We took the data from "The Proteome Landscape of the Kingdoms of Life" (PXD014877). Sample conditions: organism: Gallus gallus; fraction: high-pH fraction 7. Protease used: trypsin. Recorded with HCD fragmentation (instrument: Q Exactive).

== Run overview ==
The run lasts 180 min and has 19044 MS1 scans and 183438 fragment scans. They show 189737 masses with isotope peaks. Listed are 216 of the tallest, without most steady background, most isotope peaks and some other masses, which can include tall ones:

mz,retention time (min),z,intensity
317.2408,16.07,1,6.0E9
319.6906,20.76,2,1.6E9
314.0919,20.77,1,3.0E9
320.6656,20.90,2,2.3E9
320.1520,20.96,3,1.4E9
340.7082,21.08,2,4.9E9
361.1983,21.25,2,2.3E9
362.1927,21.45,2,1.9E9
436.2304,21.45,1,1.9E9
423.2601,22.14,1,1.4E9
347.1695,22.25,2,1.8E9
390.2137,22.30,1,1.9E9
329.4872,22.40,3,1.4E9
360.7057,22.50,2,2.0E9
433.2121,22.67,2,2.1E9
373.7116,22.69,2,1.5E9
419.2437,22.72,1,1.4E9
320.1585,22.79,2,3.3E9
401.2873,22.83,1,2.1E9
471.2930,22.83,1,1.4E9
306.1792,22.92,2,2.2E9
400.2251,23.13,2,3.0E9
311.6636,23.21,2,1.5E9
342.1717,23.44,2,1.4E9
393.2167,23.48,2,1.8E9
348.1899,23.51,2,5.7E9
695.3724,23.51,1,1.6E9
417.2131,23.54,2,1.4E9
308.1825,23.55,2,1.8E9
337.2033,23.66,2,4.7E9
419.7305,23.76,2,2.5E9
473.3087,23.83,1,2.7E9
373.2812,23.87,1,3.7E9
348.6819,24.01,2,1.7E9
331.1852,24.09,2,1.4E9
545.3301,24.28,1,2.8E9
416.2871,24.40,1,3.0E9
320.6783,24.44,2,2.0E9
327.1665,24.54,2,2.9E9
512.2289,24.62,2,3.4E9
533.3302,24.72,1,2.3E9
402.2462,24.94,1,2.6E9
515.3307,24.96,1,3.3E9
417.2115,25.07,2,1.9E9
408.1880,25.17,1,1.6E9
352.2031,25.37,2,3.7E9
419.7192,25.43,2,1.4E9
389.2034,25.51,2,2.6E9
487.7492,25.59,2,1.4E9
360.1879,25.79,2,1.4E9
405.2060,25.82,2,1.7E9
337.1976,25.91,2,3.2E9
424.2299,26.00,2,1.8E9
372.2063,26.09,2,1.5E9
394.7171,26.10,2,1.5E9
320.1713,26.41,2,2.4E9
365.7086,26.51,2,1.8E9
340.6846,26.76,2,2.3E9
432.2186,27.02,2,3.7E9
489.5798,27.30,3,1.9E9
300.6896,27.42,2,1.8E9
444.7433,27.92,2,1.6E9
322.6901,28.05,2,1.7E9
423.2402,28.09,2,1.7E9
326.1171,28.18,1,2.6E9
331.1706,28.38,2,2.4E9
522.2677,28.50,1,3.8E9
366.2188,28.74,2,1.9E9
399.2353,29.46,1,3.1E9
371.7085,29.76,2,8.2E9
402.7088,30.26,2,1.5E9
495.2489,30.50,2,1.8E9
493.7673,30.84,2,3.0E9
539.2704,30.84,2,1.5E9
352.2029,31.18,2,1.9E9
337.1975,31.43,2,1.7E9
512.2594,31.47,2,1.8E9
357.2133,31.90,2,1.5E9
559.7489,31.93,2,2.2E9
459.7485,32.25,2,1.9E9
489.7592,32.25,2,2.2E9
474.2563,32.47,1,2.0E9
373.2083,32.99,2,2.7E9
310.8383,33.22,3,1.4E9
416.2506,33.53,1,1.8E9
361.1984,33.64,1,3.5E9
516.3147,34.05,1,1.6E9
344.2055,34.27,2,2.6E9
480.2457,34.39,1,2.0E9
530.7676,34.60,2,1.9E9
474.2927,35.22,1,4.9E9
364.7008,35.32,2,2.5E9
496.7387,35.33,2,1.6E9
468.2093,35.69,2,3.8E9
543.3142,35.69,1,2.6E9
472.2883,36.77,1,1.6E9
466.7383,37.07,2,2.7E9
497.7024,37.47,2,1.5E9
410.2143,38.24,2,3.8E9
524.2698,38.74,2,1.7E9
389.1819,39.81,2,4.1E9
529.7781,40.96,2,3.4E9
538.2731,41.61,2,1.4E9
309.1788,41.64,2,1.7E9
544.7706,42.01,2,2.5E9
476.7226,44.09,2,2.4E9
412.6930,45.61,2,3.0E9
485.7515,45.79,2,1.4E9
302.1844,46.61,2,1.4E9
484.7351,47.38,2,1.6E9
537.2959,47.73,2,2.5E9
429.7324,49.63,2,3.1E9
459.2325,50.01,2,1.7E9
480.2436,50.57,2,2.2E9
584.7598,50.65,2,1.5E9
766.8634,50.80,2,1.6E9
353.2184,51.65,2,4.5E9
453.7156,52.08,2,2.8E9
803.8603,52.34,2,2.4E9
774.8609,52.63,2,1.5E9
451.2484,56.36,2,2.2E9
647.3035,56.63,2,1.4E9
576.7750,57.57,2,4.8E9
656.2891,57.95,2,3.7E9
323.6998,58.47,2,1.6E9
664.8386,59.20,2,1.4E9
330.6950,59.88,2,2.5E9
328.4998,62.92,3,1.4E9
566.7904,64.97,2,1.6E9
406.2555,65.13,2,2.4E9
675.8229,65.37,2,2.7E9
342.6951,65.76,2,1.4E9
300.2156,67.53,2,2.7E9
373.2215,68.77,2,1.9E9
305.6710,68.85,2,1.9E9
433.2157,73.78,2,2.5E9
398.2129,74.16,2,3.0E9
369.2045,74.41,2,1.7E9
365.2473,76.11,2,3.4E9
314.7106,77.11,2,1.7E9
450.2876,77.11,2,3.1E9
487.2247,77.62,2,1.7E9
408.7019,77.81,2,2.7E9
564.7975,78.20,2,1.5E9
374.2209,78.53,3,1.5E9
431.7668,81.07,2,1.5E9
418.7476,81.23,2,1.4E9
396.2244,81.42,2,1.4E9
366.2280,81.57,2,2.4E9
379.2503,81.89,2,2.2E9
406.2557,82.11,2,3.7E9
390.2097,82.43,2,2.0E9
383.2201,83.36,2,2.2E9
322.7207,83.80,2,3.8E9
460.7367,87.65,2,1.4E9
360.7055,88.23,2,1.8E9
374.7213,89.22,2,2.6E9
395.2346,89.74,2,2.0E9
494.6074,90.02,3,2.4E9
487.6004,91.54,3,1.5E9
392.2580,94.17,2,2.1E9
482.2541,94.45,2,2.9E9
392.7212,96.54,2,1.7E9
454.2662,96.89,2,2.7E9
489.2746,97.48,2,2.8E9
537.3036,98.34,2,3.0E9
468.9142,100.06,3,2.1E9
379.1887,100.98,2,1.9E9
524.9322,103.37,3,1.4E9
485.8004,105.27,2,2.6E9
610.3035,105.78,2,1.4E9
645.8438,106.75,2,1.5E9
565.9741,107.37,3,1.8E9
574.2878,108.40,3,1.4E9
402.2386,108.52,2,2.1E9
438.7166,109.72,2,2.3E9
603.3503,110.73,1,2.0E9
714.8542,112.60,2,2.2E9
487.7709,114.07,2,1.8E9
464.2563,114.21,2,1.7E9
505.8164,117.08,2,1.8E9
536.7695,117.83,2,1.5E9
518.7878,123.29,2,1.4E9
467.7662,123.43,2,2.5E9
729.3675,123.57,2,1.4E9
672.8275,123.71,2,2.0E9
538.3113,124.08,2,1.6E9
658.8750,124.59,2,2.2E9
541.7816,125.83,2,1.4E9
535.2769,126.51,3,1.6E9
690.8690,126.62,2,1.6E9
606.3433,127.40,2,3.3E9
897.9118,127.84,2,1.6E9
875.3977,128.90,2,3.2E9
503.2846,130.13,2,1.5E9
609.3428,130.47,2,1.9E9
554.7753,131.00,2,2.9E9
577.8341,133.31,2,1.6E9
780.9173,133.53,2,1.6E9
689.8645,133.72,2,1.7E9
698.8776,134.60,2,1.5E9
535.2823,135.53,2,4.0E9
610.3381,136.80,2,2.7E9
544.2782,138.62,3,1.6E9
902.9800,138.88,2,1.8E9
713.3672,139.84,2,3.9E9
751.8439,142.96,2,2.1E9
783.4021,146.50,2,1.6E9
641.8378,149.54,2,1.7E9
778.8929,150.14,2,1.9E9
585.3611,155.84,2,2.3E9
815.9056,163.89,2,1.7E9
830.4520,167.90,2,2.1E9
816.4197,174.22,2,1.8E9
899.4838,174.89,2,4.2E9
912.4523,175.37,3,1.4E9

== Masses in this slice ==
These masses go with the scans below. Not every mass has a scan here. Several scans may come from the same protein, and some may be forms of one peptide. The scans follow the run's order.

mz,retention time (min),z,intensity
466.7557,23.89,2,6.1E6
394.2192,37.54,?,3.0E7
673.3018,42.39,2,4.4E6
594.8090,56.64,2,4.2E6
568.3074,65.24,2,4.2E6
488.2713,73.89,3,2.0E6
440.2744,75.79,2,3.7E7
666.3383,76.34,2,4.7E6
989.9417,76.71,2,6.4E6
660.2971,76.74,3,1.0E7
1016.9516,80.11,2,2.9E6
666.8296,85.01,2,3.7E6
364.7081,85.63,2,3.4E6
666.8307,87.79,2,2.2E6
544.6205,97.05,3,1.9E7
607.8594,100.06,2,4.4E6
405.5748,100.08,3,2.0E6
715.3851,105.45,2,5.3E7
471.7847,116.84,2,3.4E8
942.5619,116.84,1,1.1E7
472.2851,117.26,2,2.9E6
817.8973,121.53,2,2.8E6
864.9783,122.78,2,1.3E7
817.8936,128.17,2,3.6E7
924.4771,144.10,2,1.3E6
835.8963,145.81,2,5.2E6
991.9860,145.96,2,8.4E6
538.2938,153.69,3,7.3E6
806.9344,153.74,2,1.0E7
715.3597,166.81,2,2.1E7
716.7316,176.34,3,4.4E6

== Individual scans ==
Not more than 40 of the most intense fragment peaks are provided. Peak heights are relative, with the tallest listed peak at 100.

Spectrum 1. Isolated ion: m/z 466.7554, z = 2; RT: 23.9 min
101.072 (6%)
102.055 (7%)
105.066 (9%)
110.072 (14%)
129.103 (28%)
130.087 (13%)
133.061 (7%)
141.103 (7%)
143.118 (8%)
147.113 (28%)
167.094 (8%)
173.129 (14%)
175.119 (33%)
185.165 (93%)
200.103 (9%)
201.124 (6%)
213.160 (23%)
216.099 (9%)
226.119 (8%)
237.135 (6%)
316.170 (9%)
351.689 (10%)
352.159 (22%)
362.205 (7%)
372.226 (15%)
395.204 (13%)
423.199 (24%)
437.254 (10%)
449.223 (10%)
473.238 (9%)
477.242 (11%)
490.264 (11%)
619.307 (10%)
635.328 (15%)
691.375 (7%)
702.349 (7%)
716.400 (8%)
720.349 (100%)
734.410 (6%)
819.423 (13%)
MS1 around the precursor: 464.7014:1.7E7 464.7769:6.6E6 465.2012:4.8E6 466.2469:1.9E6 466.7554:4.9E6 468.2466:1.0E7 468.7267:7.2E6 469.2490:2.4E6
Fragment ions: 101.07 is immonium Q, 102.06 is immonium E, 129.10 is y1-H2O, 130.09 is y1-NH3, 147.11 is y1, 173.13 is int. VT-CO, 185.17 is a2, 201.12 is int. VT, 213.16 is b2, 216.10 is int. QS, 362.21 is y3, 473.24 is y4-NH3, 490.26 is y4, 619.31 is y5, 702.35 is y6-H2O, 720.35 is y6, 819.42 is y7
Rank 1: LVTEQQSK
Chance of being right: 99%
From: Histone-lysine N-methyltransferase 2D (KMT2D, A0A8V0ZTY1)

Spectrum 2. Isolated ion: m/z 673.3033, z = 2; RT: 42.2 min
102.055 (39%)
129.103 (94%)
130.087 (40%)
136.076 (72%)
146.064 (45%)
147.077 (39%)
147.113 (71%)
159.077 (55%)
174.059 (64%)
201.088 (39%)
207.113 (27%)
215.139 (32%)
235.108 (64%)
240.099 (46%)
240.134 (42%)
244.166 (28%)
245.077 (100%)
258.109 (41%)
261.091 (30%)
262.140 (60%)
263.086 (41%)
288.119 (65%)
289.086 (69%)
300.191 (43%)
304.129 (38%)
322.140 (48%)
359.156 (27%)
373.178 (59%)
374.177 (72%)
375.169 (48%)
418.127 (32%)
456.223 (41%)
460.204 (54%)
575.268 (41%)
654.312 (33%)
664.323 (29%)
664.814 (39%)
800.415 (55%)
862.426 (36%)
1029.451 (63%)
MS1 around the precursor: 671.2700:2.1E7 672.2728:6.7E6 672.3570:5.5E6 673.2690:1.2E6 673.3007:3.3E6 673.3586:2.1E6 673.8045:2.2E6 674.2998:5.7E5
Fragment ions: 102.06 is immonium E, 129.10 is y1-H2O, 130.09 is y1-NH3, 146.06 is a1, 147.11 is y1, 174.06 is b1, 261.09 is a2, 262.14 is y2, 289.09 is b2, 418.13 is b3, 456.22 is y8-NH3(2+), 460.20 is y4-H2O, 575.27 is y5, 654.31 is y6-H2O, 800.42 is y7
Rank 1: (ac)-MDEQKPPSEDK
Chance of being right: 99%
From: Histone-lysine N-methyltransferase 2D (KMT2D, A0A8V0ZTY1)

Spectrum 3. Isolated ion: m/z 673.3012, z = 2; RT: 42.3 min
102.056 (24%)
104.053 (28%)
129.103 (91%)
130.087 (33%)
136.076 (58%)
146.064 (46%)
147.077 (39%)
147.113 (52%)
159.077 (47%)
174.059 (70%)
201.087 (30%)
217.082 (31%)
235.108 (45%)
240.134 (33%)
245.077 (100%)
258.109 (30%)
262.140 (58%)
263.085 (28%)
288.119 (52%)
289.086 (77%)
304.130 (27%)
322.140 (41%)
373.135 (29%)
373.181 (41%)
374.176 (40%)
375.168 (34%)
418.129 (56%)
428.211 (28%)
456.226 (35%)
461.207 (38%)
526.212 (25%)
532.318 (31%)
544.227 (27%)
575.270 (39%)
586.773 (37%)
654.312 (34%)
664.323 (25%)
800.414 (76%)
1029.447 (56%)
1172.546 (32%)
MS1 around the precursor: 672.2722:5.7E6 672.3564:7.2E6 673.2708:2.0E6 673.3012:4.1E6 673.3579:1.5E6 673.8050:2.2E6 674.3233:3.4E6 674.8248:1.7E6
The same precursor as scan 2 and at about the same time. The peaks in common include that scan's b1, b2, b3, y1, y2, y5 and y7.
Fragment ions: 102.06 is immonium E, 104.05 is immonium M, 129.10 is y1-H2O, 130.09 is y1-NH3, 146.06 is a1, 147.11 is y1, 174.06 is b1, 262.14 is y2, 289.09 is b2, 373.14 is int. DEQ, 418.13 is b3, 456.23 is y8-NH3(2+), 526.21 is int. PPSED, 575.27 is y5, 586.77 is y10(2+), 654.31 is y6-H2O, 800.41 is y7, 1172.55 is y10
Rank 1: (ac)-MDEQKPPSEDK
Chance of being right: 99%
From: Histone-lysine N-methyltransferase 2D (KMT2D, A0A8V0ZTY1)

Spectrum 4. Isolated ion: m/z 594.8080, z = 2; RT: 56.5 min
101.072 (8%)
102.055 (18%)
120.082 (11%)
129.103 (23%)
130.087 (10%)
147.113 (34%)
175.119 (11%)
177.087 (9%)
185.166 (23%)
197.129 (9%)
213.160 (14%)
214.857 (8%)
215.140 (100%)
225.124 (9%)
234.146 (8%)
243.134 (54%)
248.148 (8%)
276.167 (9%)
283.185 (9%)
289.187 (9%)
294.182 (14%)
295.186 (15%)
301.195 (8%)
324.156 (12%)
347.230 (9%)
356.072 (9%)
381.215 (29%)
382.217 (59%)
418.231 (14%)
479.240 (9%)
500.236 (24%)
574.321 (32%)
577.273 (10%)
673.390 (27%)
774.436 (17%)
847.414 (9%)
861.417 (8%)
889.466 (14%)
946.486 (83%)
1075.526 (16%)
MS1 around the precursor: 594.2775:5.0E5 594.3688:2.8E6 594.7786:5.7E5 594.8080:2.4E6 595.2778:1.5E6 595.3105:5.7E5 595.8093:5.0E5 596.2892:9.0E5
Fragment ions: 102.06 is immonium E, 129.10 is y1-H2O, 130.09 is y1-NH3, 147.11 is y1, 215.14 is a2, 225.12 is b2-H2O, 243.13 is b2, 289.19 is y3, 418.23 is y4, 574.32 is y6, 673.39 is y7, 774.44 is y8, 889.47 is y9, 946.49 is y10, 1075.53 is y11
Rank 1: LEGN(deam)TVGVEAAK
Chance of being right: 99%
From: Ran GTPase-activating protein 1 (RCJMB04_19c24, Q5ZJD2)

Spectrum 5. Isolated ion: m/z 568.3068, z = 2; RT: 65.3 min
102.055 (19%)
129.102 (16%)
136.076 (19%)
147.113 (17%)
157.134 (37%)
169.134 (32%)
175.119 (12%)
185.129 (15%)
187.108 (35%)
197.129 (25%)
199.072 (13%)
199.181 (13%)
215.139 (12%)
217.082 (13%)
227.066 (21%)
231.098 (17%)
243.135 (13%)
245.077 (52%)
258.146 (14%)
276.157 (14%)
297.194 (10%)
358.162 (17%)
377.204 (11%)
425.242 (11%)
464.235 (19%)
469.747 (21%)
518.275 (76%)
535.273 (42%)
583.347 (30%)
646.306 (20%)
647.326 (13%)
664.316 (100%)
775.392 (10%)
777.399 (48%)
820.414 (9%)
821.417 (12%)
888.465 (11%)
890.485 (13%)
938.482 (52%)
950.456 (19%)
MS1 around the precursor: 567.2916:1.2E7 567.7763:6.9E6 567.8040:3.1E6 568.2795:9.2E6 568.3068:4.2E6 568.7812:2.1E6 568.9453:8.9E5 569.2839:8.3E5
Fragment ions: 102.06 is immonium E, 129.10 is y1-H2O, 147.11 is y1, 169.13 is a2, 197.13 is b2, 258.15 is y2-H2O, 276.16 is y2, 469.75 is y8(2+), 518.28 is y9(2+), 583.35 is y5, 938.48 is y8
Rank 1: VPPEEPPLEK at M+1
Chance of being right: 99%
From: Histone-lysine N-methyltransferase 2D (KMT2D, A0A8V0ZTY1)

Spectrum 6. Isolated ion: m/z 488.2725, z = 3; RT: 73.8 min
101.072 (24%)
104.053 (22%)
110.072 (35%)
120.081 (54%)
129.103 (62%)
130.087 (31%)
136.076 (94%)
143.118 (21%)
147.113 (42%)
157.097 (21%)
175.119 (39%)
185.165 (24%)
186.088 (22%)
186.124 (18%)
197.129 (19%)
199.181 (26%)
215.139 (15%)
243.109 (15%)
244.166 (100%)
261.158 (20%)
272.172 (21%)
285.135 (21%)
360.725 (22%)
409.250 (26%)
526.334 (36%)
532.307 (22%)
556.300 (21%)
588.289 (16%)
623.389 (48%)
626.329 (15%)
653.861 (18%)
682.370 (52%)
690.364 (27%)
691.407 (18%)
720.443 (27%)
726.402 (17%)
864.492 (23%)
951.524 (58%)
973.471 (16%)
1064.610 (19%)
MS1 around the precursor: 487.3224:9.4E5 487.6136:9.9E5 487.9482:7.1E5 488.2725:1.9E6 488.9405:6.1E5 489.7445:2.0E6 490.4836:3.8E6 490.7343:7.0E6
Fragment ions: 101.07 is immonium Q, 120.08 is immonium F, 129.10 is a2, 130.09 is y1-NH3, 147.11 is y1, 157.10 is b2, 186.12 is a3, 243.11 is int. GGQ, 532.31 is y5, 653.86 is y12(2+), 682.37 is y13(2+), 864.49 is y7, 951.52 is y8, 1064.61 is y9
Rank 1: VGGGQLSFK(cam)GQSLK
Chance of being right: 70%
Other candidates: something else (prob. 30%)
From: Ran GTPase-activating protein 1 (RCJMB04_19c24, Q5ZJD2), if the peptide is right

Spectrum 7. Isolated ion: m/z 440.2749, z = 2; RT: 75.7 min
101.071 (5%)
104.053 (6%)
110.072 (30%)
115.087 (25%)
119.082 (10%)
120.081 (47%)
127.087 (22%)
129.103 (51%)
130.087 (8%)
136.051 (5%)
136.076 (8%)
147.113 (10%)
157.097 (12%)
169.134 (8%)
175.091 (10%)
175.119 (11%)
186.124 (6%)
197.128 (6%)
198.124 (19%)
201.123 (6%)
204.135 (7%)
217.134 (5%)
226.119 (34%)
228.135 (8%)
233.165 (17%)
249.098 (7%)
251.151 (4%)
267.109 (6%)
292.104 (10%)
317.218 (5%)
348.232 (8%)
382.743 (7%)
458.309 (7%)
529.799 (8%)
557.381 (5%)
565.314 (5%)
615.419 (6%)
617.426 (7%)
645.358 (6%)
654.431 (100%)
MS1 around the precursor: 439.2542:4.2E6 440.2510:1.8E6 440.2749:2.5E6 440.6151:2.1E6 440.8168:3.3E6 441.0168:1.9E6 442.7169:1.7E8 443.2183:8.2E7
Fragment ions: 101.07 is immonium Q, 175.12 is y1, 198.12 is a2, 226.12 is b2, 458.31 is y4, 557.38 is y5, 654.43 is y6
Rank 1: PQPVLLGR
Chance of being right: 95%
From: Histone-lysine N-methyltransferase 2D (KMT2D, A0A8V0ZTY1)

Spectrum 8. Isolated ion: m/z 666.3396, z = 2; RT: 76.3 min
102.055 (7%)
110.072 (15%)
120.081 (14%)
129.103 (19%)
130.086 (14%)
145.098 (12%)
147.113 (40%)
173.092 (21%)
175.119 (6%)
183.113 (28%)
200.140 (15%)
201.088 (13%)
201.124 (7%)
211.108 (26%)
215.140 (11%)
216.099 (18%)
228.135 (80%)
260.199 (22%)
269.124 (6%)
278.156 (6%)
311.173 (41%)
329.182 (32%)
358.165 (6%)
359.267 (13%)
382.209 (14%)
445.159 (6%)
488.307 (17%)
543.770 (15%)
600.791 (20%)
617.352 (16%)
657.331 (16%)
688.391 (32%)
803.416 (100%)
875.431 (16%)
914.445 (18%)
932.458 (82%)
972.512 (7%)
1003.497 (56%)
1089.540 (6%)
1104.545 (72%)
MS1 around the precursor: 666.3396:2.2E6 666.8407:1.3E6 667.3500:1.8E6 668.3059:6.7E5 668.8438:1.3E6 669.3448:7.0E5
Fragment ions: 102.06 is immonium E, 129.10 is y1-H2O, 130.09 is y1-NH3, 145.10 is int. TA-CO, 147.11 is y1, 173.09 is int. TA, 200.14 is a2, 201.09 is int. AE, 211.11 is b2-NH3, 216.10 is int. NT, 228.14 is b2, 260.20 is y2, 311.17 is b3-H2O, 329.18 is b3, 359.27 is y3, 382.21 is b4-H2O, 445.16 is int. EDAE, 488.31 is y4, 543.77 is y10-H2O(2+), 600.79 is y11-H2O(2+), 617.35 is y5, 657.33 is prec-H2O(2+), 688.39 is y6, 803.42 is y7, 914.45 is y8-H2O, 932.46 is y8, 1003.50 is y9, 1104.55 is y10
Rank 1: LNTAEDAEEVIK
Chance of being right: 99%
From: Ran GTPase-activating protein 1 (RCJMB04_19c24, Q5ZJD2)

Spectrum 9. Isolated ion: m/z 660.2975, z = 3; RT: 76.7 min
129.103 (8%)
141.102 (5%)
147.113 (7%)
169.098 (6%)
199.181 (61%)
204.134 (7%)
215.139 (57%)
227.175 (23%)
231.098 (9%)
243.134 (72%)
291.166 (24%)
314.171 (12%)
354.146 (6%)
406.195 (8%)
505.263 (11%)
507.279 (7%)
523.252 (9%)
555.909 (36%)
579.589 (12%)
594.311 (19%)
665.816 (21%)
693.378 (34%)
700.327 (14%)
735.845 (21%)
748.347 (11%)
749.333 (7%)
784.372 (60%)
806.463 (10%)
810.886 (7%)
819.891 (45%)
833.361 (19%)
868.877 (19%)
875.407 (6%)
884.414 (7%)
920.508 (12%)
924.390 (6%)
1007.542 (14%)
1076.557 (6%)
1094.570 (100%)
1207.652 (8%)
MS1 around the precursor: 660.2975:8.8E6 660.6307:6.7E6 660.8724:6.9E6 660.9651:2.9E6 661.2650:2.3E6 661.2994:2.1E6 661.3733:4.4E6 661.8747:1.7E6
Fragment ions: 129.10 is y1-H2O, 141.10 is int. AP-CO, 147.11 is y1, 169.10 is int. AP, 204.13 is y2, 215.14 is a2, 243.13 is b2, 291.17 is y3, 314.17 is b3, 406.20 is y4, 505.26 is y5, 555.91 is y16(3+), 579.59 is y17(3+), 665.82 is y13(2+), 700.33 is y14-H3PO4(2+), 735.85 is y15-H3PO4(2+), 748.35 is y8, 784.37 is y16-H3PO4(2+), 819.89 is y17-H3PO4(2+), 833.36 is y16(2+), 868.88 is y17(2+), 884.41 is y18-H3PO4(2+), 924.39 is y18-H2O(2+)
Rank 1: LEAPAS(ph)PDRDVGADVDSGK
Chance of being right: 99%
From: Histone-lysine N-methyltransferase 2D (KMT2D, A0A8V0ZTY1)

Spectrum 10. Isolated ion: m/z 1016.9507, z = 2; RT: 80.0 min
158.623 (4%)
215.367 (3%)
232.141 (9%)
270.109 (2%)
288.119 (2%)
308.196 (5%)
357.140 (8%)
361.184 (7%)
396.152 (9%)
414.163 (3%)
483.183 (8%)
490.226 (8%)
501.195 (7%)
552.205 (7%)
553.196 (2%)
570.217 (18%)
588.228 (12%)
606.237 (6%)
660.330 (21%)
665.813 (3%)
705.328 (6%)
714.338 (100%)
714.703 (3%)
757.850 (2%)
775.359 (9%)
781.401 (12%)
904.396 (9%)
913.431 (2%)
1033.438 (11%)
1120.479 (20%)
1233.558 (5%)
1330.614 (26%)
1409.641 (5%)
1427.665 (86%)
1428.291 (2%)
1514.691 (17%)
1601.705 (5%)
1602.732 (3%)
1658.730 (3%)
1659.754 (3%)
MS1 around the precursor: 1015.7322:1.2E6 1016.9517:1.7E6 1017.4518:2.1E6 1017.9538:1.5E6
Fragment ions: 232.14 is y2, 270.11 is b3-H2O, 288.12 is b3, 308.20 is int. PPL, 357.14 is b4-H2O, 361.18 is y3, 414.16 is b5-H2O, 490.23 is y4, 501.20 is b6-H2O, 588.23 is b7-H2O, 606.24 is b7, 660.33 is y6, 665.81 is y12(2+), 705.33 is y13-H2O(2+), 714.34 is y13(2+), 757.85 is y14(2+), 775.36 is y7, 904.40 is y8, 913.43 is b10, 1033.44 is y9, 1120.48 is y10, 1233.56 is y11, 1330.61 is y12, 1409.64 is y13-H2O, 1427.67 is y13, 1514.69 is y14, 1658.73 is y16
Rank 1: EGTSGSSPPLSEEDGLEEGR
Chance of being right: 99%
From: Histone-lysine N-methyltransferase 2D (KMT2D, A0A8V0ZTY1)

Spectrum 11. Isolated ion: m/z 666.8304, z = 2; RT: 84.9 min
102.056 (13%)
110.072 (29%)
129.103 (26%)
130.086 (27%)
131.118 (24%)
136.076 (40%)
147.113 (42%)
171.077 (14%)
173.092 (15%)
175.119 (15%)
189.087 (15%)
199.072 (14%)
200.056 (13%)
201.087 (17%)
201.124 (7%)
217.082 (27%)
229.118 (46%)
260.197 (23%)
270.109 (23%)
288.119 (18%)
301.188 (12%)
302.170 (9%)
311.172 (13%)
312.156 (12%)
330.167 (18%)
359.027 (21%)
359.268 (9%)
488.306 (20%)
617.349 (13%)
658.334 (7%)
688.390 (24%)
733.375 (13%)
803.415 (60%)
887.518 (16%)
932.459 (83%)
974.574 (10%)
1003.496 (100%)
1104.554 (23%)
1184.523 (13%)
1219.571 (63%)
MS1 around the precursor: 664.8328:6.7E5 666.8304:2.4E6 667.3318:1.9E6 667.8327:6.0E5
Relative to scan 8, the neutral mass is about 0.98 Da heavier. The peaks in common include scan 8's y3, y4, y5, y6, y7, y8, y9 and y10. Moved by the same mass: that scan's b2 to 229.12, b3 to 330.17.
Fragment ions: 102.06 is immonium E, 129.10 is y1-H2O, 130.09 is y1-NH3, 147.11 is y1, 173.09 is int. TA, 189.09 is int. N(deam)T-CO, 199.07 is int. N(deam)T-H2O, 201.09 is int. AE, 201.12 is a2, 217.08 is int. N(deam)T, 229.12 is b2, 260.20 is y2, 270.11 is int. N(deam)TA-H2O, 288.12 is int. N(deam)TA, 302.17 is a3, 312.16 is b3-H2O, 330.17 is b3, 359.27 is y3, 488.31 is y4, 617.35 is y5, 688.39 is y6, 803.42 is y7, 932.46 is y8, 1003.50 is y9, 1104.55 is y10, 1219.57 is y11
Rank 1: LN(deam)TAEDAEEVIK
Chance of being right: 99%
From: Ran GTPase-activating protein 1 (RCJMB04_19c24, Q5ZJD2)

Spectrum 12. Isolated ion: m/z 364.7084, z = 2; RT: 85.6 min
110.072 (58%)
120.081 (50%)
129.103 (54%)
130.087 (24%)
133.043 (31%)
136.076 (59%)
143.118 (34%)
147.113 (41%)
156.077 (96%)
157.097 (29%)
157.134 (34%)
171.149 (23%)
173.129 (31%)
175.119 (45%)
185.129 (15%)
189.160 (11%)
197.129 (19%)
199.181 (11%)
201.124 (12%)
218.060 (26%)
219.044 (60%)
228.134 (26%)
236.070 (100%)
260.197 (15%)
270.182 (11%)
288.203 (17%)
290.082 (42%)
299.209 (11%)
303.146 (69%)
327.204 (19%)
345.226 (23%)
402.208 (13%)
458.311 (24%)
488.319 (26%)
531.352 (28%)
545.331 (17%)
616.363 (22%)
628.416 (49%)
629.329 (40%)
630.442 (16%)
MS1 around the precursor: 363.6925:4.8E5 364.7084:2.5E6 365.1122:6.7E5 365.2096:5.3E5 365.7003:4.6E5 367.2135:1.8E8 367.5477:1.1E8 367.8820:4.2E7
Fragment ions: 110.07 is immonium H, 120.08 is immonium F, 129.10 is a2, 156.08 is y1, 157.10 is b2, 228.13 is int. GGL, 270.18 is int. GLV, 299.21 is a4, 303.15 is y2, 327.20 is b4, 402.21 is y3, 629.33 is y6
Rank 1: VGGLVFH
Chance of being right: 95%
From: Histone-lysine N-methyltransferase 2D (KMT2D, A0A8V0ZTY1)

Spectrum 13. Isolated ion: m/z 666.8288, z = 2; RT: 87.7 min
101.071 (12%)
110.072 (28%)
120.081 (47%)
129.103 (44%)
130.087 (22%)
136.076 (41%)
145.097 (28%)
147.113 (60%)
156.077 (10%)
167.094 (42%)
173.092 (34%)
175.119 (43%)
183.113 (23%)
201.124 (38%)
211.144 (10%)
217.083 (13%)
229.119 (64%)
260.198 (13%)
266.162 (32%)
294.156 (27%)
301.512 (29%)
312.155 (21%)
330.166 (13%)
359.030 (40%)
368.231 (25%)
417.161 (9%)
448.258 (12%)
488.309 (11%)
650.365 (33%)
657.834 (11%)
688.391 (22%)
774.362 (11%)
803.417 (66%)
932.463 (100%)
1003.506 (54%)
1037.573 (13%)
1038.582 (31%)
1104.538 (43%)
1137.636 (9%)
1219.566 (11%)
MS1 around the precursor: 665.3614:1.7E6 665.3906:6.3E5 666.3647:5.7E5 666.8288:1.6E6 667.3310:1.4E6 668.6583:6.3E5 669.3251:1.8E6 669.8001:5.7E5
Same precursor as scan 11, but 3 min later. Recurring here: scan 11's y2, y4, y6, y7, y8, y9, y10 and y11.
Fragment ions: 129.10 is y1-H2O, 130.09 is y1-NH3, 145.10 is int. TA-CO, 147.11 is y1, 173.09 is int. TA, 201.12 is a2, 217.08 is int. N(deam)T, 229.12 is b2, 260.20 is y2, 312.16 is b3-H2O, 330.17 is b3, 417.16 is int. N(deam)TAE, 488.31 is y4, 657.83 is prec-H2O(2+), 688.39 is y6, 803.42 is y7, 932.46 is y8, 1003.51 is y9, 1104.54 is y10, 1219.57 is y11
Rank 1: LN(deam)TAEDAEEVIK
Chance of being right: 98%
From: Ran GTPase-activating protein 1 (RCJMB04_19c24, Q5ZJD2)

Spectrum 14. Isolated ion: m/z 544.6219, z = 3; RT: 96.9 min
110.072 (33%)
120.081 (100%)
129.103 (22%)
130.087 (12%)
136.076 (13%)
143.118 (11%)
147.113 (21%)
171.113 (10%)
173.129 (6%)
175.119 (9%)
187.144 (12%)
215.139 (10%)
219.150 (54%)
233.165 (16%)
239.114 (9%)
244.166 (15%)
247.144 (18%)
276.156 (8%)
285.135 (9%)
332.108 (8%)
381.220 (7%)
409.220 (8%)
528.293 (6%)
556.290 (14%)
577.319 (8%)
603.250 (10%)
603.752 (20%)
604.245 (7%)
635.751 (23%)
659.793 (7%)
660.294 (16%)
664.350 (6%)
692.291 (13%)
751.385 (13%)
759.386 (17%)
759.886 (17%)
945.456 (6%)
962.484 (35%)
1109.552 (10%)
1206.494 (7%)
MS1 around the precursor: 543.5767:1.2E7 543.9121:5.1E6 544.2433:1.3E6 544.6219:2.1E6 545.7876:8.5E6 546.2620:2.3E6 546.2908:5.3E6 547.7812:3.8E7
Fragment ions: 110.07 is immonium H, 120.08 is immonium F, 129.10 is y1-H2O, 130.09 is y1-NH3, 143.12 is a2, 147.11 is y1, 171.11 is b2, 187.14 is int. LT-CO, 215.14 is int. LT, 239.11 is int. TH, 276.16 is y2, 285.14 is int. HF, 409.22 is int. GLTH, 577.32 is y5, 664.35 is y6, 751.39 is y7, 759.39 is y14(2+), 759.89 is y14(2+) iso1, 945.46 is y9-NH3, 962.48 is y9, 1109.55 is y10
Rank 1: LGLTHFPNSSSTLEK at M+1
Chance of being right: 99%
From: Histone-lysine N-methyltransferase 2D (KMT2D, A0A8V0ZTY1)

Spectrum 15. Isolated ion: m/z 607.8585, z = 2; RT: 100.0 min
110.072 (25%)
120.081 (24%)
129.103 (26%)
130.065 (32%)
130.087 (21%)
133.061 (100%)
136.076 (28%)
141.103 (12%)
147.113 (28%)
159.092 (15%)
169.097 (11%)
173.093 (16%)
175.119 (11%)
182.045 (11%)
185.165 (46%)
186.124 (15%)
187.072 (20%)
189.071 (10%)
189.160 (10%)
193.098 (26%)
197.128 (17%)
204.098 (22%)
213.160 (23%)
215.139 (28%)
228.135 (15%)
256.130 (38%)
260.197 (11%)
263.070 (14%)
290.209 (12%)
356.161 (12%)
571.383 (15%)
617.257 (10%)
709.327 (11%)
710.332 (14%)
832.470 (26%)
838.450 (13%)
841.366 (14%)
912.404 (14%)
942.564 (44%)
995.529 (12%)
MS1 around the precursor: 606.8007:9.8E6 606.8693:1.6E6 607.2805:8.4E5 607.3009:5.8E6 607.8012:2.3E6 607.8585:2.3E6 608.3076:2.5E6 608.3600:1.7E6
Fragment ions: 129.10 is y1-H2O, 130.09 is y1-NH3, 147.11 is y1, 256.13 is b2-NH3, 260.20 is y2, 942.56 is y10
Rank 1: SK(cam)GALAIADALK
Chance of being right: 35%
Other candidates: something else (prob. 65%)
From: Ran GTPase-activating protein 1 (RCJMB04_19c24, Q5ZJD2), if the peptide is right

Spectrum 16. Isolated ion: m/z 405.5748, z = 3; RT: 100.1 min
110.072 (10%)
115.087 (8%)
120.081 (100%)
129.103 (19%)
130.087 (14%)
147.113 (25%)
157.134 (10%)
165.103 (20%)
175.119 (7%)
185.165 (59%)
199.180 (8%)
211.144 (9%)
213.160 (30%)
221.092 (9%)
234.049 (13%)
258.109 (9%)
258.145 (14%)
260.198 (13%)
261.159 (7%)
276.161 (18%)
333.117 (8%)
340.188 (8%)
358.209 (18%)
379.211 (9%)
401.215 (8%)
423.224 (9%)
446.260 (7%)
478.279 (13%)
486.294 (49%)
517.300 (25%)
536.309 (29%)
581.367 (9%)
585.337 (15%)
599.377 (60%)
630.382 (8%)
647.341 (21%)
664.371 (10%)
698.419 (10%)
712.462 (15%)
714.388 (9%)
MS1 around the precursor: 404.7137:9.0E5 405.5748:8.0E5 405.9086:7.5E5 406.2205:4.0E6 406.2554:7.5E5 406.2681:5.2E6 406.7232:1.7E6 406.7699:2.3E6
Fragment ions: 129.10 is y1-H2O, 130.09 is y1-NH3, 147.11 is y1, 260.20 is y2, 401.22 is b4, 446.26 is y4, 517.30 is y5, 585.34 is b6, 630.38 is y6, 698.42 is b7
Rank 1: SK(cam)GALAIADALK
Chance of being right: 60%
Other candidates: (cam)-SKGALAIADALK (prob. 15%); something else (prob. 25%)
Too few site-determining ions to place the modification firmly.
From: Ran GTPase-activating protein 1 (RCJMB04_19c24, Q5ZJD2), if the peptide is right

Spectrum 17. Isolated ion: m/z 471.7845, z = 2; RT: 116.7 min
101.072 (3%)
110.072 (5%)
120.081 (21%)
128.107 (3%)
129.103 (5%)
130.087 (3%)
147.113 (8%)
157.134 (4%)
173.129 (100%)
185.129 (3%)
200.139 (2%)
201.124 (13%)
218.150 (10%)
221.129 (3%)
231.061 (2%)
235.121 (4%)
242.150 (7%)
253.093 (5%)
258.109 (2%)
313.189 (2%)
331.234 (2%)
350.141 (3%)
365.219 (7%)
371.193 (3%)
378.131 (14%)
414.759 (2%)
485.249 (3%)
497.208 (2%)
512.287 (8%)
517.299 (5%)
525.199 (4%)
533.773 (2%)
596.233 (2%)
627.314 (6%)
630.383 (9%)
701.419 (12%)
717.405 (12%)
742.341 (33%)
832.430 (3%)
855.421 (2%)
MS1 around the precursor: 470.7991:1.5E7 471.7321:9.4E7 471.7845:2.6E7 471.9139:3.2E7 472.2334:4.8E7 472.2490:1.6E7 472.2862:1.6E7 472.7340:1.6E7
Fragment ions: 101.07 is a2, 129.10 is y1-H2O, 130.09 is y1-NH3, 147.11 is y1, 242.15 is b3, 313.19 is b4, 331.23 is y3, 517.30 is y5, 630.38 is y6, 701.42 is y7
Rank 1: GALAIADALK
Chance of being right: 95%
From: Ran GTPase-activating protein 1 (RCJMB04_19c24, Q5ZJD2)

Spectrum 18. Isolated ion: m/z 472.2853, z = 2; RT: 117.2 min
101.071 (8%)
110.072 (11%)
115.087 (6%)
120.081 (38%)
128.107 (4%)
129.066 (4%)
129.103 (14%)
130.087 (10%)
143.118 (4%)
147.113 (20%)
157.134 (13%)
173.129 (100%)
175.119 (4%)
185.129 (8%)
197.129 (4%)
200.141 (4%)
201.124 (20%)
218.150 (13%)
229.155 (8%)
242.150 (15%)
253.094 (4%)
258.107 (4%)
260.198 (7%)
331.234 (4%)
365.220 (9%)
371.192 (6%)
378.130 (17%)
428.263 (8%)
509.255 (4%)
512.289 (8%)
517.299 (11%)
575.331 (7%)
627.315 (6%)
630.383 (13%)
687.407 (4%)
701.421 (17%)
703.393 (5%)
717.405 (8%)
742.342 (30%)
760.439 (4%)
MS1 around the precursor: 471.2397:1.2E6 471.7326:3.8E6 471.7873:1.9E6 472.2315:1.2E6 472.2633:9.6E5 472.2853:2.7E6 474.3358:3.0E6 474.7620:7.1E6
Fragment ions: 101.07 is a2, 129.07 is b2, 129.10 is y1-H2O, 130.09 is y1-NH3, 147.11 is y1, 242.15 is b3, 258.11 is int. ADA, 260.20 is y2, 331.23 is y3, 371.19 is int. AIAD, 517.30 is y5, 630.38 is y6, 701.42 is y7
Rank 1: GALAIADALK at M+1
Chance of being right: 99%
From: Ran GTPase-activating protein 1 (RCJMB04_19c24, Q5ZJD2)

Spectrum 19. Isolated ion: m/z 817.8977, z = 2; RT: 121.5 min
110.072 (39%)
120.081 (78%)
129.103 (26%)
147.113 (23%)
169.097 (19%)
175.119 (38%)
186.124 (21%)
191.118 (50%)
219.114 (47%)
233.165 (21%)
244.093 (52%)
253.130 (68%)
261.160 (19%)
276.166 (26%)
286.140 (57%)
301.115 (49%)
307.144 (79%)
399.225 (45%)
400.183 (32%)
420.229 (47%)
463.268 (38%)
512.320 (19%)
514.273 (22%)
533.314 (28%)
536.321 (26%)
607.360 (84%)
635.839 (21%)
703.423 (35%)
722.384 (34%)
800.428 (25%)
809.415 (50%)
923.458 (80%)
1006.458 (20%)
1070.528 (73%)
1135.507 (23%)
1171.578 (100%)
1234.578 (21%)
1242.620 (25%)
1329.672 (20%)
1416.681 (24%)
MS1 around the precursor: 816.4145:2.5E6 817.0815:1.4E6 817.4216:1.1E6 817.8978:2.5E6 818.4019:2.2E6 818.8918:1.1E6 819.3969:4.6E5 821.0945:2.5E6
Fragment ions: 120.08 is immonium F, 175.12 is y1, 191.12 is a2, 219.11 is b2, 233.17 is int. FI-CO, 261.16 is int. FI, 276.17 is y2, 536.32 is y4, 607.36 is y5, 722.38 is y6, 809.42 is y7, 923.46 is y8, 1070.53 is y9, 1171.58 is y10, 1242.62 is y11, 1416.68 is y13
Rank 1: AFSSATFNSDAFITR
Chance of being right: 99%
From: Ran GTPase-activating protein 1 (RCJMB04_19c24, Q5ZJD2)

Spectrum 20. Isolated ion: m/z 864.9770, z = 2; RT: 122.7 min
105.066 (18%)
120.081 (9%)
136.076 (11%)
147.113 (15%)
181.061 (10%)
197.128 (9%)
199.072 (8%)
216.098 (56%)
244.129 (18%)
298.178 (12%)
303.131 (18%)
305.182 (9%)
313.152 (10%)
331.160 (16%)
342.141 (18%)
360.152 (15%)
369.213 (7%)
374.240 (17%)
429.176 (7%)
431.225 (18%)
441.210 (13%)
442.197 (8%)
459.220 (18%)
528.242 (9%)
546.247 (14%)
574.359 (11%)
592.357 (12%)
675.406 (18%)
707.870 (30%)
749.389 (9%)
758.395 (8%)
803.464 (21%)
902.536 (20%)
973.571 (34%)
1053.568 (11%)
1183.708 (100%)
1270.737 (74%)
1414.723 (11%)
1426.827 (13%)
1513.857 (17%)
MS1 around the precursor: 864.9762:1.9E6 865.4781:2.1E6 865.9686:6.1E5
Fragment ions: 147.11 is y1, 199.07 is b2-NH3, 216.10 is b2, 244.13 is int. SGV, 298.18 is int. SPI, 303.13 is b3, 331.16 is int. SGVS, 342.14 is b4-H2O, 360.15 is b4, 369.21 is int. SPIA, 374.24 is y3, 431.23 is a5, 441.21 is b5-H2O, 442.20 is b5-NH3, 459.22 is b5, 528.24 is b6-H2O, 546.25 is b6, 574.36 is y5, 592.36 is y11(2+), 675.41 is y6, 803.46 is y7, 902.54 is y8, 973.57 is y9, 1183.71 is y11, 1270.74 is y12, 1426.83 is y14, 1513.86 is y15
Rank 1: SQSGVSPIAVQTSINIK
Chance of being right: 99%
From: MAP7 domain containing 3 (MAP7D3, A0A8V0YXG0)

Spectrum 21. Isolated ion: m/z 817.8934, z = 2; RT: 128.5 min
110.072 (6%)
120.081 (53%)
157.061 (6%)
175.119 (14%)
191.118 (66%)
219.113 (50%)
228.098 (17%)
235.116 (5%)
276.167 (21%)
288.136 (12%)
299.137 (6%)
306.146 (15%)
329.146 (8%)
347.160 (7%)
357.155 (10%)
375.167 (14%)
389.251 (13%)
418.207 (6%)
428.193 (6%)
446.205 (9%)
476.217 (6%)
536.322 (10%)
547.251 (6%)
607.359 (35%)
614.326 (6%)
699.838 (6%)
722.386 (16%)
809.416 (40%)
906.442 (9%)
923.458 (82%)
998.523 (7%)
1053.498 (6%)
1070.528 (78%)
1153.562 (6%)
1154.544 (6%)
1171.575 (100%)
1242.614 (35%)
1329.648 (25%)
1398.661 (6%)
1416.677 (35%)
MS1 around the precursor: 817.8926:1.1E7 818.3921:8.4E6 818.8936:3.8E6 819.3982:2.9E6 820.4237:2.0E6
Same precursor as scan 19, but 7 min later. Shared peaks include scan 19's y5, y6, y7, y8, y9, y10, y11 and y13.
Fragment ions: 120.08 is immonium F, 175.12 is y1, 191.12 is a2, 219.11 is b2, 276.17 is y2, 288.14 is b3-H2O, 306.15 is b3, 375.17 is b4-H2O, 389.25 is y3, 446.21 is b5-H2O, 536.32 is y4, 547.25 is b6-H2O, 607.36 is y5, 699.84 is y13-H2O(2+), 722.39 is y6, 809.42 is y7, 923.46 is y8, 1053.50 is y9-NH3, 1070.53 is y9, 1153.56 is y10-H2O, 1154.54 is y10-NH3, 1171.58 is y10, 1242.61 is y11, 1329.65 is y12, 1398.66 is y13-H2O, 1416.68 is y13
Rank 1: AFSSATFNSDAFITR
Chance of being right: 99%
From: Ran GTPase-activating protein 1 (RCJMB04_19c24, Q5ZJD2)

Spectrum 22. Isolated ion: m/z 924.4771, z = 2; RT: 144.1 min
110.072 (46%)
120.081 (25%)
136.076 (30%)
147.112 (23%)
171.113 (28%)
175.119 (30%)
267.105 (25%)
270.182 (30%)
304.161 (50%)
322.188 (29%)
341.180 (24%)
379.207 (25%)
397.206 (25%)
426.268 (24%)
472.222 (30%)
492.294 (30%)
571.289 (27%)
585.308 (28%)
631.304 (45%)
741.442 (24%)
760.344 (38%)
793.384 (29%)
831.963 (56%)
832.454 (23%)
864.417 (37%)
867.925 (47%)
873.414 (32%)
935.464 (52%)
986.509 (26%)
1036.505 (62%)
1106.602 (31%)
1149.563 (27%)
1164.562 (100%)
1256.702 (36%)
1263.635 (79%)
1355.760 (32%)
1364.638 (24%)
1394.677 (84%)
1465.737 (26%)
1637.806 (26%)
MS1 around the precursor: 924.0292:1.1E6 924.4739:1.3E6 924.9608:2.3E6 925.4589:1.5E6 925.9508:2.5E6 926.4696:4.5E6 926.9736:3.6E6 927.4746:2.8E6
Fragment ions: 120.08 is immonium F, 175.12 is y1, 304.16 is y2, 341.18 is int. PGSV, 472.22 is int. PGSVM, 571.29 is int. PGSVMV, 585.31 is b6, 793.38 is y6, 864.42 is y7, 867.93 is y16(2+), 935.46 is y8, 1036.51 is y9, 1164.56 is y10, 1263.64 is y11, 1394.68 is y12, 1637.81 is y15
Rank 1: LPGSVMVQTAAFVQDER
Chance of being right: 90%
From: Histone-lysine N-methyltransferase 2D (KMT2D, A0A8V0ZTY1)

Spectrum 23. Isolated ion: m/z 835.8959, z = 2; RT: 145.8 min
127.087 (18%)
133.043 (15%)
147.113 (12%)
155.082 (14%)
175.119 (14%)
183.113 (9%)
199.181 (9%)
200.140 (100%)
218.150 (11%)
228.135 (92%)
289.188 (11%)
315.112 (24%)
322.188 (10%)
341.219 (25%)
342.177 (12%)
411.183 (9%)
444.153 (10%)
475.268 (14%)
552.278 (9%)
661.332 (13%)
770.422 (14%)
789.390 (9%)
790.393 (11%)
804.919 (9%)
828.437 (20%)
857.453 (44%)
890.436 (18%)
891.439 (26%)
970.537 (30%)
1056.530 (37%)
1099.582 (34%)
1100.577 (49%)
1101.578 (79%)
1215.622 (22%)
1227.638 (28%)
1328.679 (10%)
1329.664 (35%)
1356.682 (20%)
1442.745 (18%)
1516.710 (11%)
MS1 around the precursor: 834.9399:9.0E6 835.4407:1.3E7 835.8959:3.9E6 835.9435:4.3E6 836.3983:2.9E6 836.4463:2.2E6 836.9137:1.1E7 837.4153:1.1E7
Fragment ions: 127.09 is a2, 133.04 is immonium C(cam), 155.08 is b2, 175.12 is y1, 315.11 is b3, 322.19 is y2, 444.15 is b4, 770.42 is y6, 857.45 is y7, 970.54 is y8, 1099.58 is y9, 1227.64 is y10, 1356.68 is y11, 1516.71 is y12
Rank 1: GPC(cam)EQELSTFTVFR
Chance of being right: 99%
From: Histone-lysine N-methyltransferase 2D (KMT2D, A0A8V0ZTY1)
Probable co-eluting peptide: NIINNPLTQADWAAK (2+), giving 147.11 is y1, 218.15 is y2, 228.14 is b2, 289.19 is y3, 341.22 is b3, 475.27 is y4, 661.33 is y6, 789.39 is y7, 890.44 is y8, 1100.58 is y10

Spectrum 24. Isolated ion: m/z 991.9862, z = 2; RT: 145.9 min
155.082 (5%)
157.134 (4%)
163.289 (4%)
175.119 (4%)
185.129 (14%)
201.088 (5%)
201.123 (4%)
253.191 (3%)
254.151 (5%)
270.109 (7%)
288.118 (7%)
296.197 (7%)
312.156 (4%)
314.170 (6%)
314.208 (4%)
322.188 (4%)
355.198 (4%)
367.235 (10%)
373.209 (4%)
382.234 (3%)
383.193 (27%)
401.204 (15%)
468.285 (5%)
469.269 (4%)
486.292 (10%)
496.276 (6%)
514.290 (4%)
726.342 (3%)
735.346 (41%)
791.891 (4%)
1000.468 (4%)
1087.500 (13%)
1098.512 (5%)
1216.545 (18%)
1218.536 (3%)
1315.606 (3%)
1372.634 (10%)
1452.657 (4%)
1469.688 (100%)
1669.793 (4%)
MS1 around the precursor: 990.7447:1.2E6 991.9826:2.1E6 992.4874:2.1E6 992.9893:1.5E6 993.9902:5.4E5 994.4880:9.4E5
Fragment ions: 155.08 is int. PG, 157.13 is a2, 175.12 is y1, 185.13 is b2, 201.09 is int. AE, 201.12 is int. SL, 254.15 is int. PGV, 270.11 is int. AES-H2O, 288.12 is int. AES, 314.17 is b3, 322.19 is y2, 355.20 is int. SLPG, 367.24 is int. LPGV, 373.21 is a4, 383.19 is b4-H2O, 401.20 is b4, 486.29 is a5, 496.28 is b5-H2O, 514.29 is b5, 726.34 is y12-H2O(2+), 735.35 is y12(2+), 791.89 is y13(2+), 1000.47 is y7, 1087.50 is y8, 1216.55 is y9, 1315.61 is y10, 1372.63 is y11, 1452.66 is y12-NH3, 1469.69 is y12, 1669.79 is y14
Rank 1: IAESLPGVESC(cam)QNYLFR
Chance of being right: 99%
From: Histone-lysine N-methyltransferase 2D (KMT2D, A0A8V0ZTY1)

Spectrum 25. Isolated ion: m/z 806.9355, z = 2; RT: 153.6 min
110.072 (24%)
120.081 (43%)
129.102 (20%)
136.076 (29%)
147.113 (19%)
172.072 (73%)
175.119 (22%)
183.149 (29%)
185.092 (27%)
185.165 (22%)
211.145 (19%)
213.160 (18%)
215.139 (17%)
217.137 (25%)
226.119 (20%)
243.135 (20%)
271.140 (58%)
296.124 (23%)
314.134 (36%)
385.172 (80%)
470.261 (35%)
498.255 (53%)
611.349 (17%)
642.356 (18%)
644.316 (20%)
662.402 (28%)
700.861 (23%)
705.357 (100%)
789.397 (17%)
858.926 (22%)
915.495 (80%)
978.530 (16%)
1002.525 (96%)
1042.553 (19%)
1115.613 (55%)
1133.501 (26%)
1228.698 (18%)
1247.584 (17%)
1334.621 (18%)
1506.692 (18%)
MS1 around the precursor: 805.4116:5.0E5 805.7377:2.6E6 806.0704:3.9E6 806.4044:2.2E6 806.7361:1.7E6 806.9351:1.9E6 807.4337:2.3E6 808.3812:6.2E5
Fragment ions: 120.08 is immonium F, 129.10 is y1-H2O, 147.11 is y1, 183.15 is int. PL-CO, 185.09 is b2, 211.15 is int. PL, 296.12 is b3-H2O, 314.13 is b3, 385.17 is b4, 470.26 is a5, 498.26 is b5, 705.36 is y6, 915.50 is y8, 1002.53 is y9, 1115.61 is y10, 1228.70 is y11
Rank 1: PSEALLSPLPFGEQK
Chance of being right: 99%
From: Histone-lysine N-methyltransferase 2D (KMT2D, A0A8V0ZTY1)

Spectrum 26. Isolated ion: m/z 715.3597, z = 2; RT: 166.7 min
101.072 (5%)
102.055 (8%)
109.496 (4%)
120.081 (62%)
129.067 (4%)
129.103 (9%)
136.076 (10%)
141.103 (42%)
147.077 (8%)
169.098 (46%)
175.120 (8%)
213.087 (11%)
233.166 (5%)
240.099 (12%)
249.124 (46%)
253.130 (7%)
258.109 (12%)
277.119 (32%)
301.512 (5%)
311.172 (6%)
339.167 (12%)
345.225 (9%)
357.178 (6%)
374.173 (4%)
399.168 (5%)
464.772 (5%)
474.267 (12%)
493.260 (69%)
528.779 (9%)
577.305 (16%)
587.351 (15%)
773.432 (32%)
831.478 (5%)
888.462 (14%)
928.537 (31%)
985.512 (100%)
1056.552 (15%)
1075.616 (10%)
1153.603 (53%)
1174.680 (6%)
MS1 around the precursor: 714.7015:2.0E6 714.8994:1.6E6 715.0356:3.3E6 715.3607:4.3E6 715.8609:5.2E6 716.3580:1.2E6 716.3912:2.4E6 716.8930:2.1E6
Fragment ions: 102.06 is immonium E, 120.08 is immonium F, 141.10 is int. PA-CO, 169.10 is int. PA, 175.12 is y1, 213.09 is int. PD, 249.12 is a2, 277.12 is b2, 345.23 is y3, 374.17 is b3, 399.17 is int. PDW, 474.27 is y4, 493.26 is y8(2+), 528.78 is y9(2+), 577.31 is y10(2+), 587.35 is y5, 773.43 is y6, 888.46 is y7, 985.51 is y8, 1056.55 is y9, 1153.60 is y10
Rank 1: FEPAPDWLEGLR
Chance of being right: 99%
From: Histone-lysine N-methyltransferase 2D (KMT2D, A0A8V0ZTY1)

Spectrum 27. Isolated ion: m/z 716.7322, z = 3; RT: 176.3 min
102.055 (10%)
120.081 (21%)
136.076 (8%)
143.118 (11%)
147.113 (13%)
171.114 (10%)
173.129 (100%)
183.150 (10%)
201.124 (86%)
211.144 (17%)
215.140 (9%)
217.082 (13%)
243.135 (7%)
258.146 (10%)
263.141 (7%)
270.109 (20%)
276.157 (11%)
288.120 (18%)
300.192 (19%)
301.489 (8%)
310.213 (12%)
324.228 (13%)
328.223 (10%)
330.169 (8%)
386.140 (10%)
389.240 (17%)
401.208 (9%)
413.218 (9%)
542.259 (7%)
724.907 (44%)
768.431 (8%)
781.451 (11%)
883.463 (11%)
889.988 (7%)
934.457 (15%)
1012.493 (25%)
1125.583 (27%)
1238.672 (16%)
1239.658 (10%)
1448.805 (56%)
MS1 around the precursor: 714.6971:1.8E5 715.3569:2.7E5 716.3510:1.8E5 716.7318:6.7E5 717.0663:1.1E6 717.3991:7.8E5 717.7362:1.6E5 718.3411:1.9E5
Fragment ions: 102.06 is immonium E, 143.12 is int. VA-CO, 147.11 is y1, 171.11 is int. VA, 173.13 is a2, 183.15 is int. LP-CO, 201.12 is b2, 211.14 is int. LP, 215.14 is int. EL-CO, 217.08 is int. SE, 243.14 is int. EL, 258.15 is y2-H2O, 270.11 is int. ASE-H2O, 276.16 is y2, 288.12 is int. ASE, 300.19 is b3, 324.23 is int. LPL, 330.17 is int. SEL, 401.21 is int. ASEL, 413.22 is y3, 542.26 is y4, 724.91 is y12(2+), 768.43 is y6, 781.45 is y13(2+), 883.46 is y7, 1012.49 is y8, 1125.58 is y9, 1238.67 is y10, 1448.81 is y12
Rank 1: SLVASELPLLIEDLLEHEK
Chance of being right: 99%
From: Histone-lysine N-methyltransferase 2D (KMT2D, A0A8V0ZTY1)

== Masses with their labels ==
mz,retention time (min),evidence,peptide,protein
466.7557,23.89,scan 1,LVTEQQSK,KMT2D
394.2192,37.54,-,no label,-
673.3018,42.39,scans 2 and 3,(ac)-MDEQKPPSEDK,KMT2D
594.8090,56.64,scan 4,LEGN(deam)TVGVEAAK,Ran GTPase-activating protein 1 (Q5ZJD2)
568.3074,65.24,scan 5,VPPEEPPLEK at M+1,KMT2D
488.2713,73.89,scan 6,VGGGQLSFK(cam)GQSLK (uncertain),"Ran GTPase-activating protein 1 (Q5ZJD2), if the peptide is right"
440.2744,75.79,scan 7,PQPVLLGR,KMT2D
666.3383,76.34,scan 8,LNTAEDAEEVIK,Ran GTPase-activating protein 1 (Q5ZJD2)
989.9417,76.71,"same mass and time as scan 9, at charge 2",LEAPAS(ph)PDRDVGADVDSGK,KMT2D
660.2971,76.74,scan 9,LEAPAS(ph)PDRDVGADVDSGK,KMT2D
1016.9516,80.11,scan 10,EGTSGSSPPLSEEDGLEEGR,KMT2D
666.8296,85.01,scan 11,LN(deam)TAEDAEEVIK,Ran GTPase-activating protein 1 (Q5ZJD2)
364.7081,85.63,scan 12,VGGLVFH,KMT2D
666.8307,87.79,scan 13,LN(deam)TAEDAEEVIK,Ran GTPase-activating protein 1 (Q5ZJD2)
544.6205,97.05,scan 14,LGLTHFPNSSSTLEK at M+1,KMT2D
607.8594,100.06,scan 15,SK(cam)GALAIADALK (only a guess),"Ran GTPase-activating protein 1 (Q5ZJD2), if the peptide is right"
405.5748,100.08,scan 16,SK(cam)GALAIADALK (uncertain),"Ran GTPase-activating protein 1 (Q5ZJD2), if the peptide is right"
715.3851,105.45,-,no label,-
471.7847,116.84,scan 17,GALAIADALK,Ran GTPase-activating protein 1 (Q5ZJD2)
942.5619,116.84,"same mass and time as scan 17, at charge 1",GALAIADALK,Ran GTPase-activating protein 1 (Q5ZJD2)
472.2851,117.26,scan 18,GALAIADALK at M+1,Ran GTPase-activating protein 1 (Q5ZJD2)
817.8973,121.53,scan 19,AFSSATFNSDAFITR,Ran GTPase-activating protein 1 (Q5ZJD2)
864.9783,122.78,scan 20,SQSGVSPIAVQTSINIK,MAP7D3
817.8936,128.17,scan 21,AFSSATFNSDAFITR,Ran GTPase-activating protein 1 (Q5ZJD2)
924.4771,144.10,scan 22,LPGSVMVQTAAFVQDER,KMT2D
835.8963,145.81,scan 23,GPC(cam)EQELSTFTVFR,KMT2D
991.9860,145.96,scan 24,IAESLPGVESC(cam)QNYLFR,KMT2D
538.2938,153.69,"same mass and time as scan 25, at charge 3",PSEALLSPLPFGEQK,KMT2D
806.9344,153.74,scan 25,PSEALLSPLPFGEQK,KMT2D
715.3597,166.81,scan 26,FEPAPDWLEGLR,KMT2D
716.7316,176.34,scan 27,SLVASELPLLIEDLLEHEK,KMT2D

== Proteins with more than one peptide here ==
- Scans 1, 2, 3, 5, 7, 9, 10, 12, 14, 22, 23, 24, 25, 26 and 27: 14 peptides of Histone-lysine N-methyltransferase 2D (KMT2D, A0A8V0ZTY1). These scans cover residues 1-11, 82-93, 422-431, 837-856, 1363-1381, 1981-1995, 2454-2470, 2928-2942, 2994-3012, 3314-3321, 4307-4314, 4965-4978, 5005-5011 and 5129-5145 of its 5362 residues.
- Scans 4, 8, 11, 13, 17, 18, 19 and 21: 4 peptides of Ran GTPase-activating protein 1 (RCJMB04_19c24, Q5ZJD2). These scans cover residues 32-43, 56-67, 280-289 and 494-508 of its 580 residues. Scans 6, 15 and 16 may belong here too.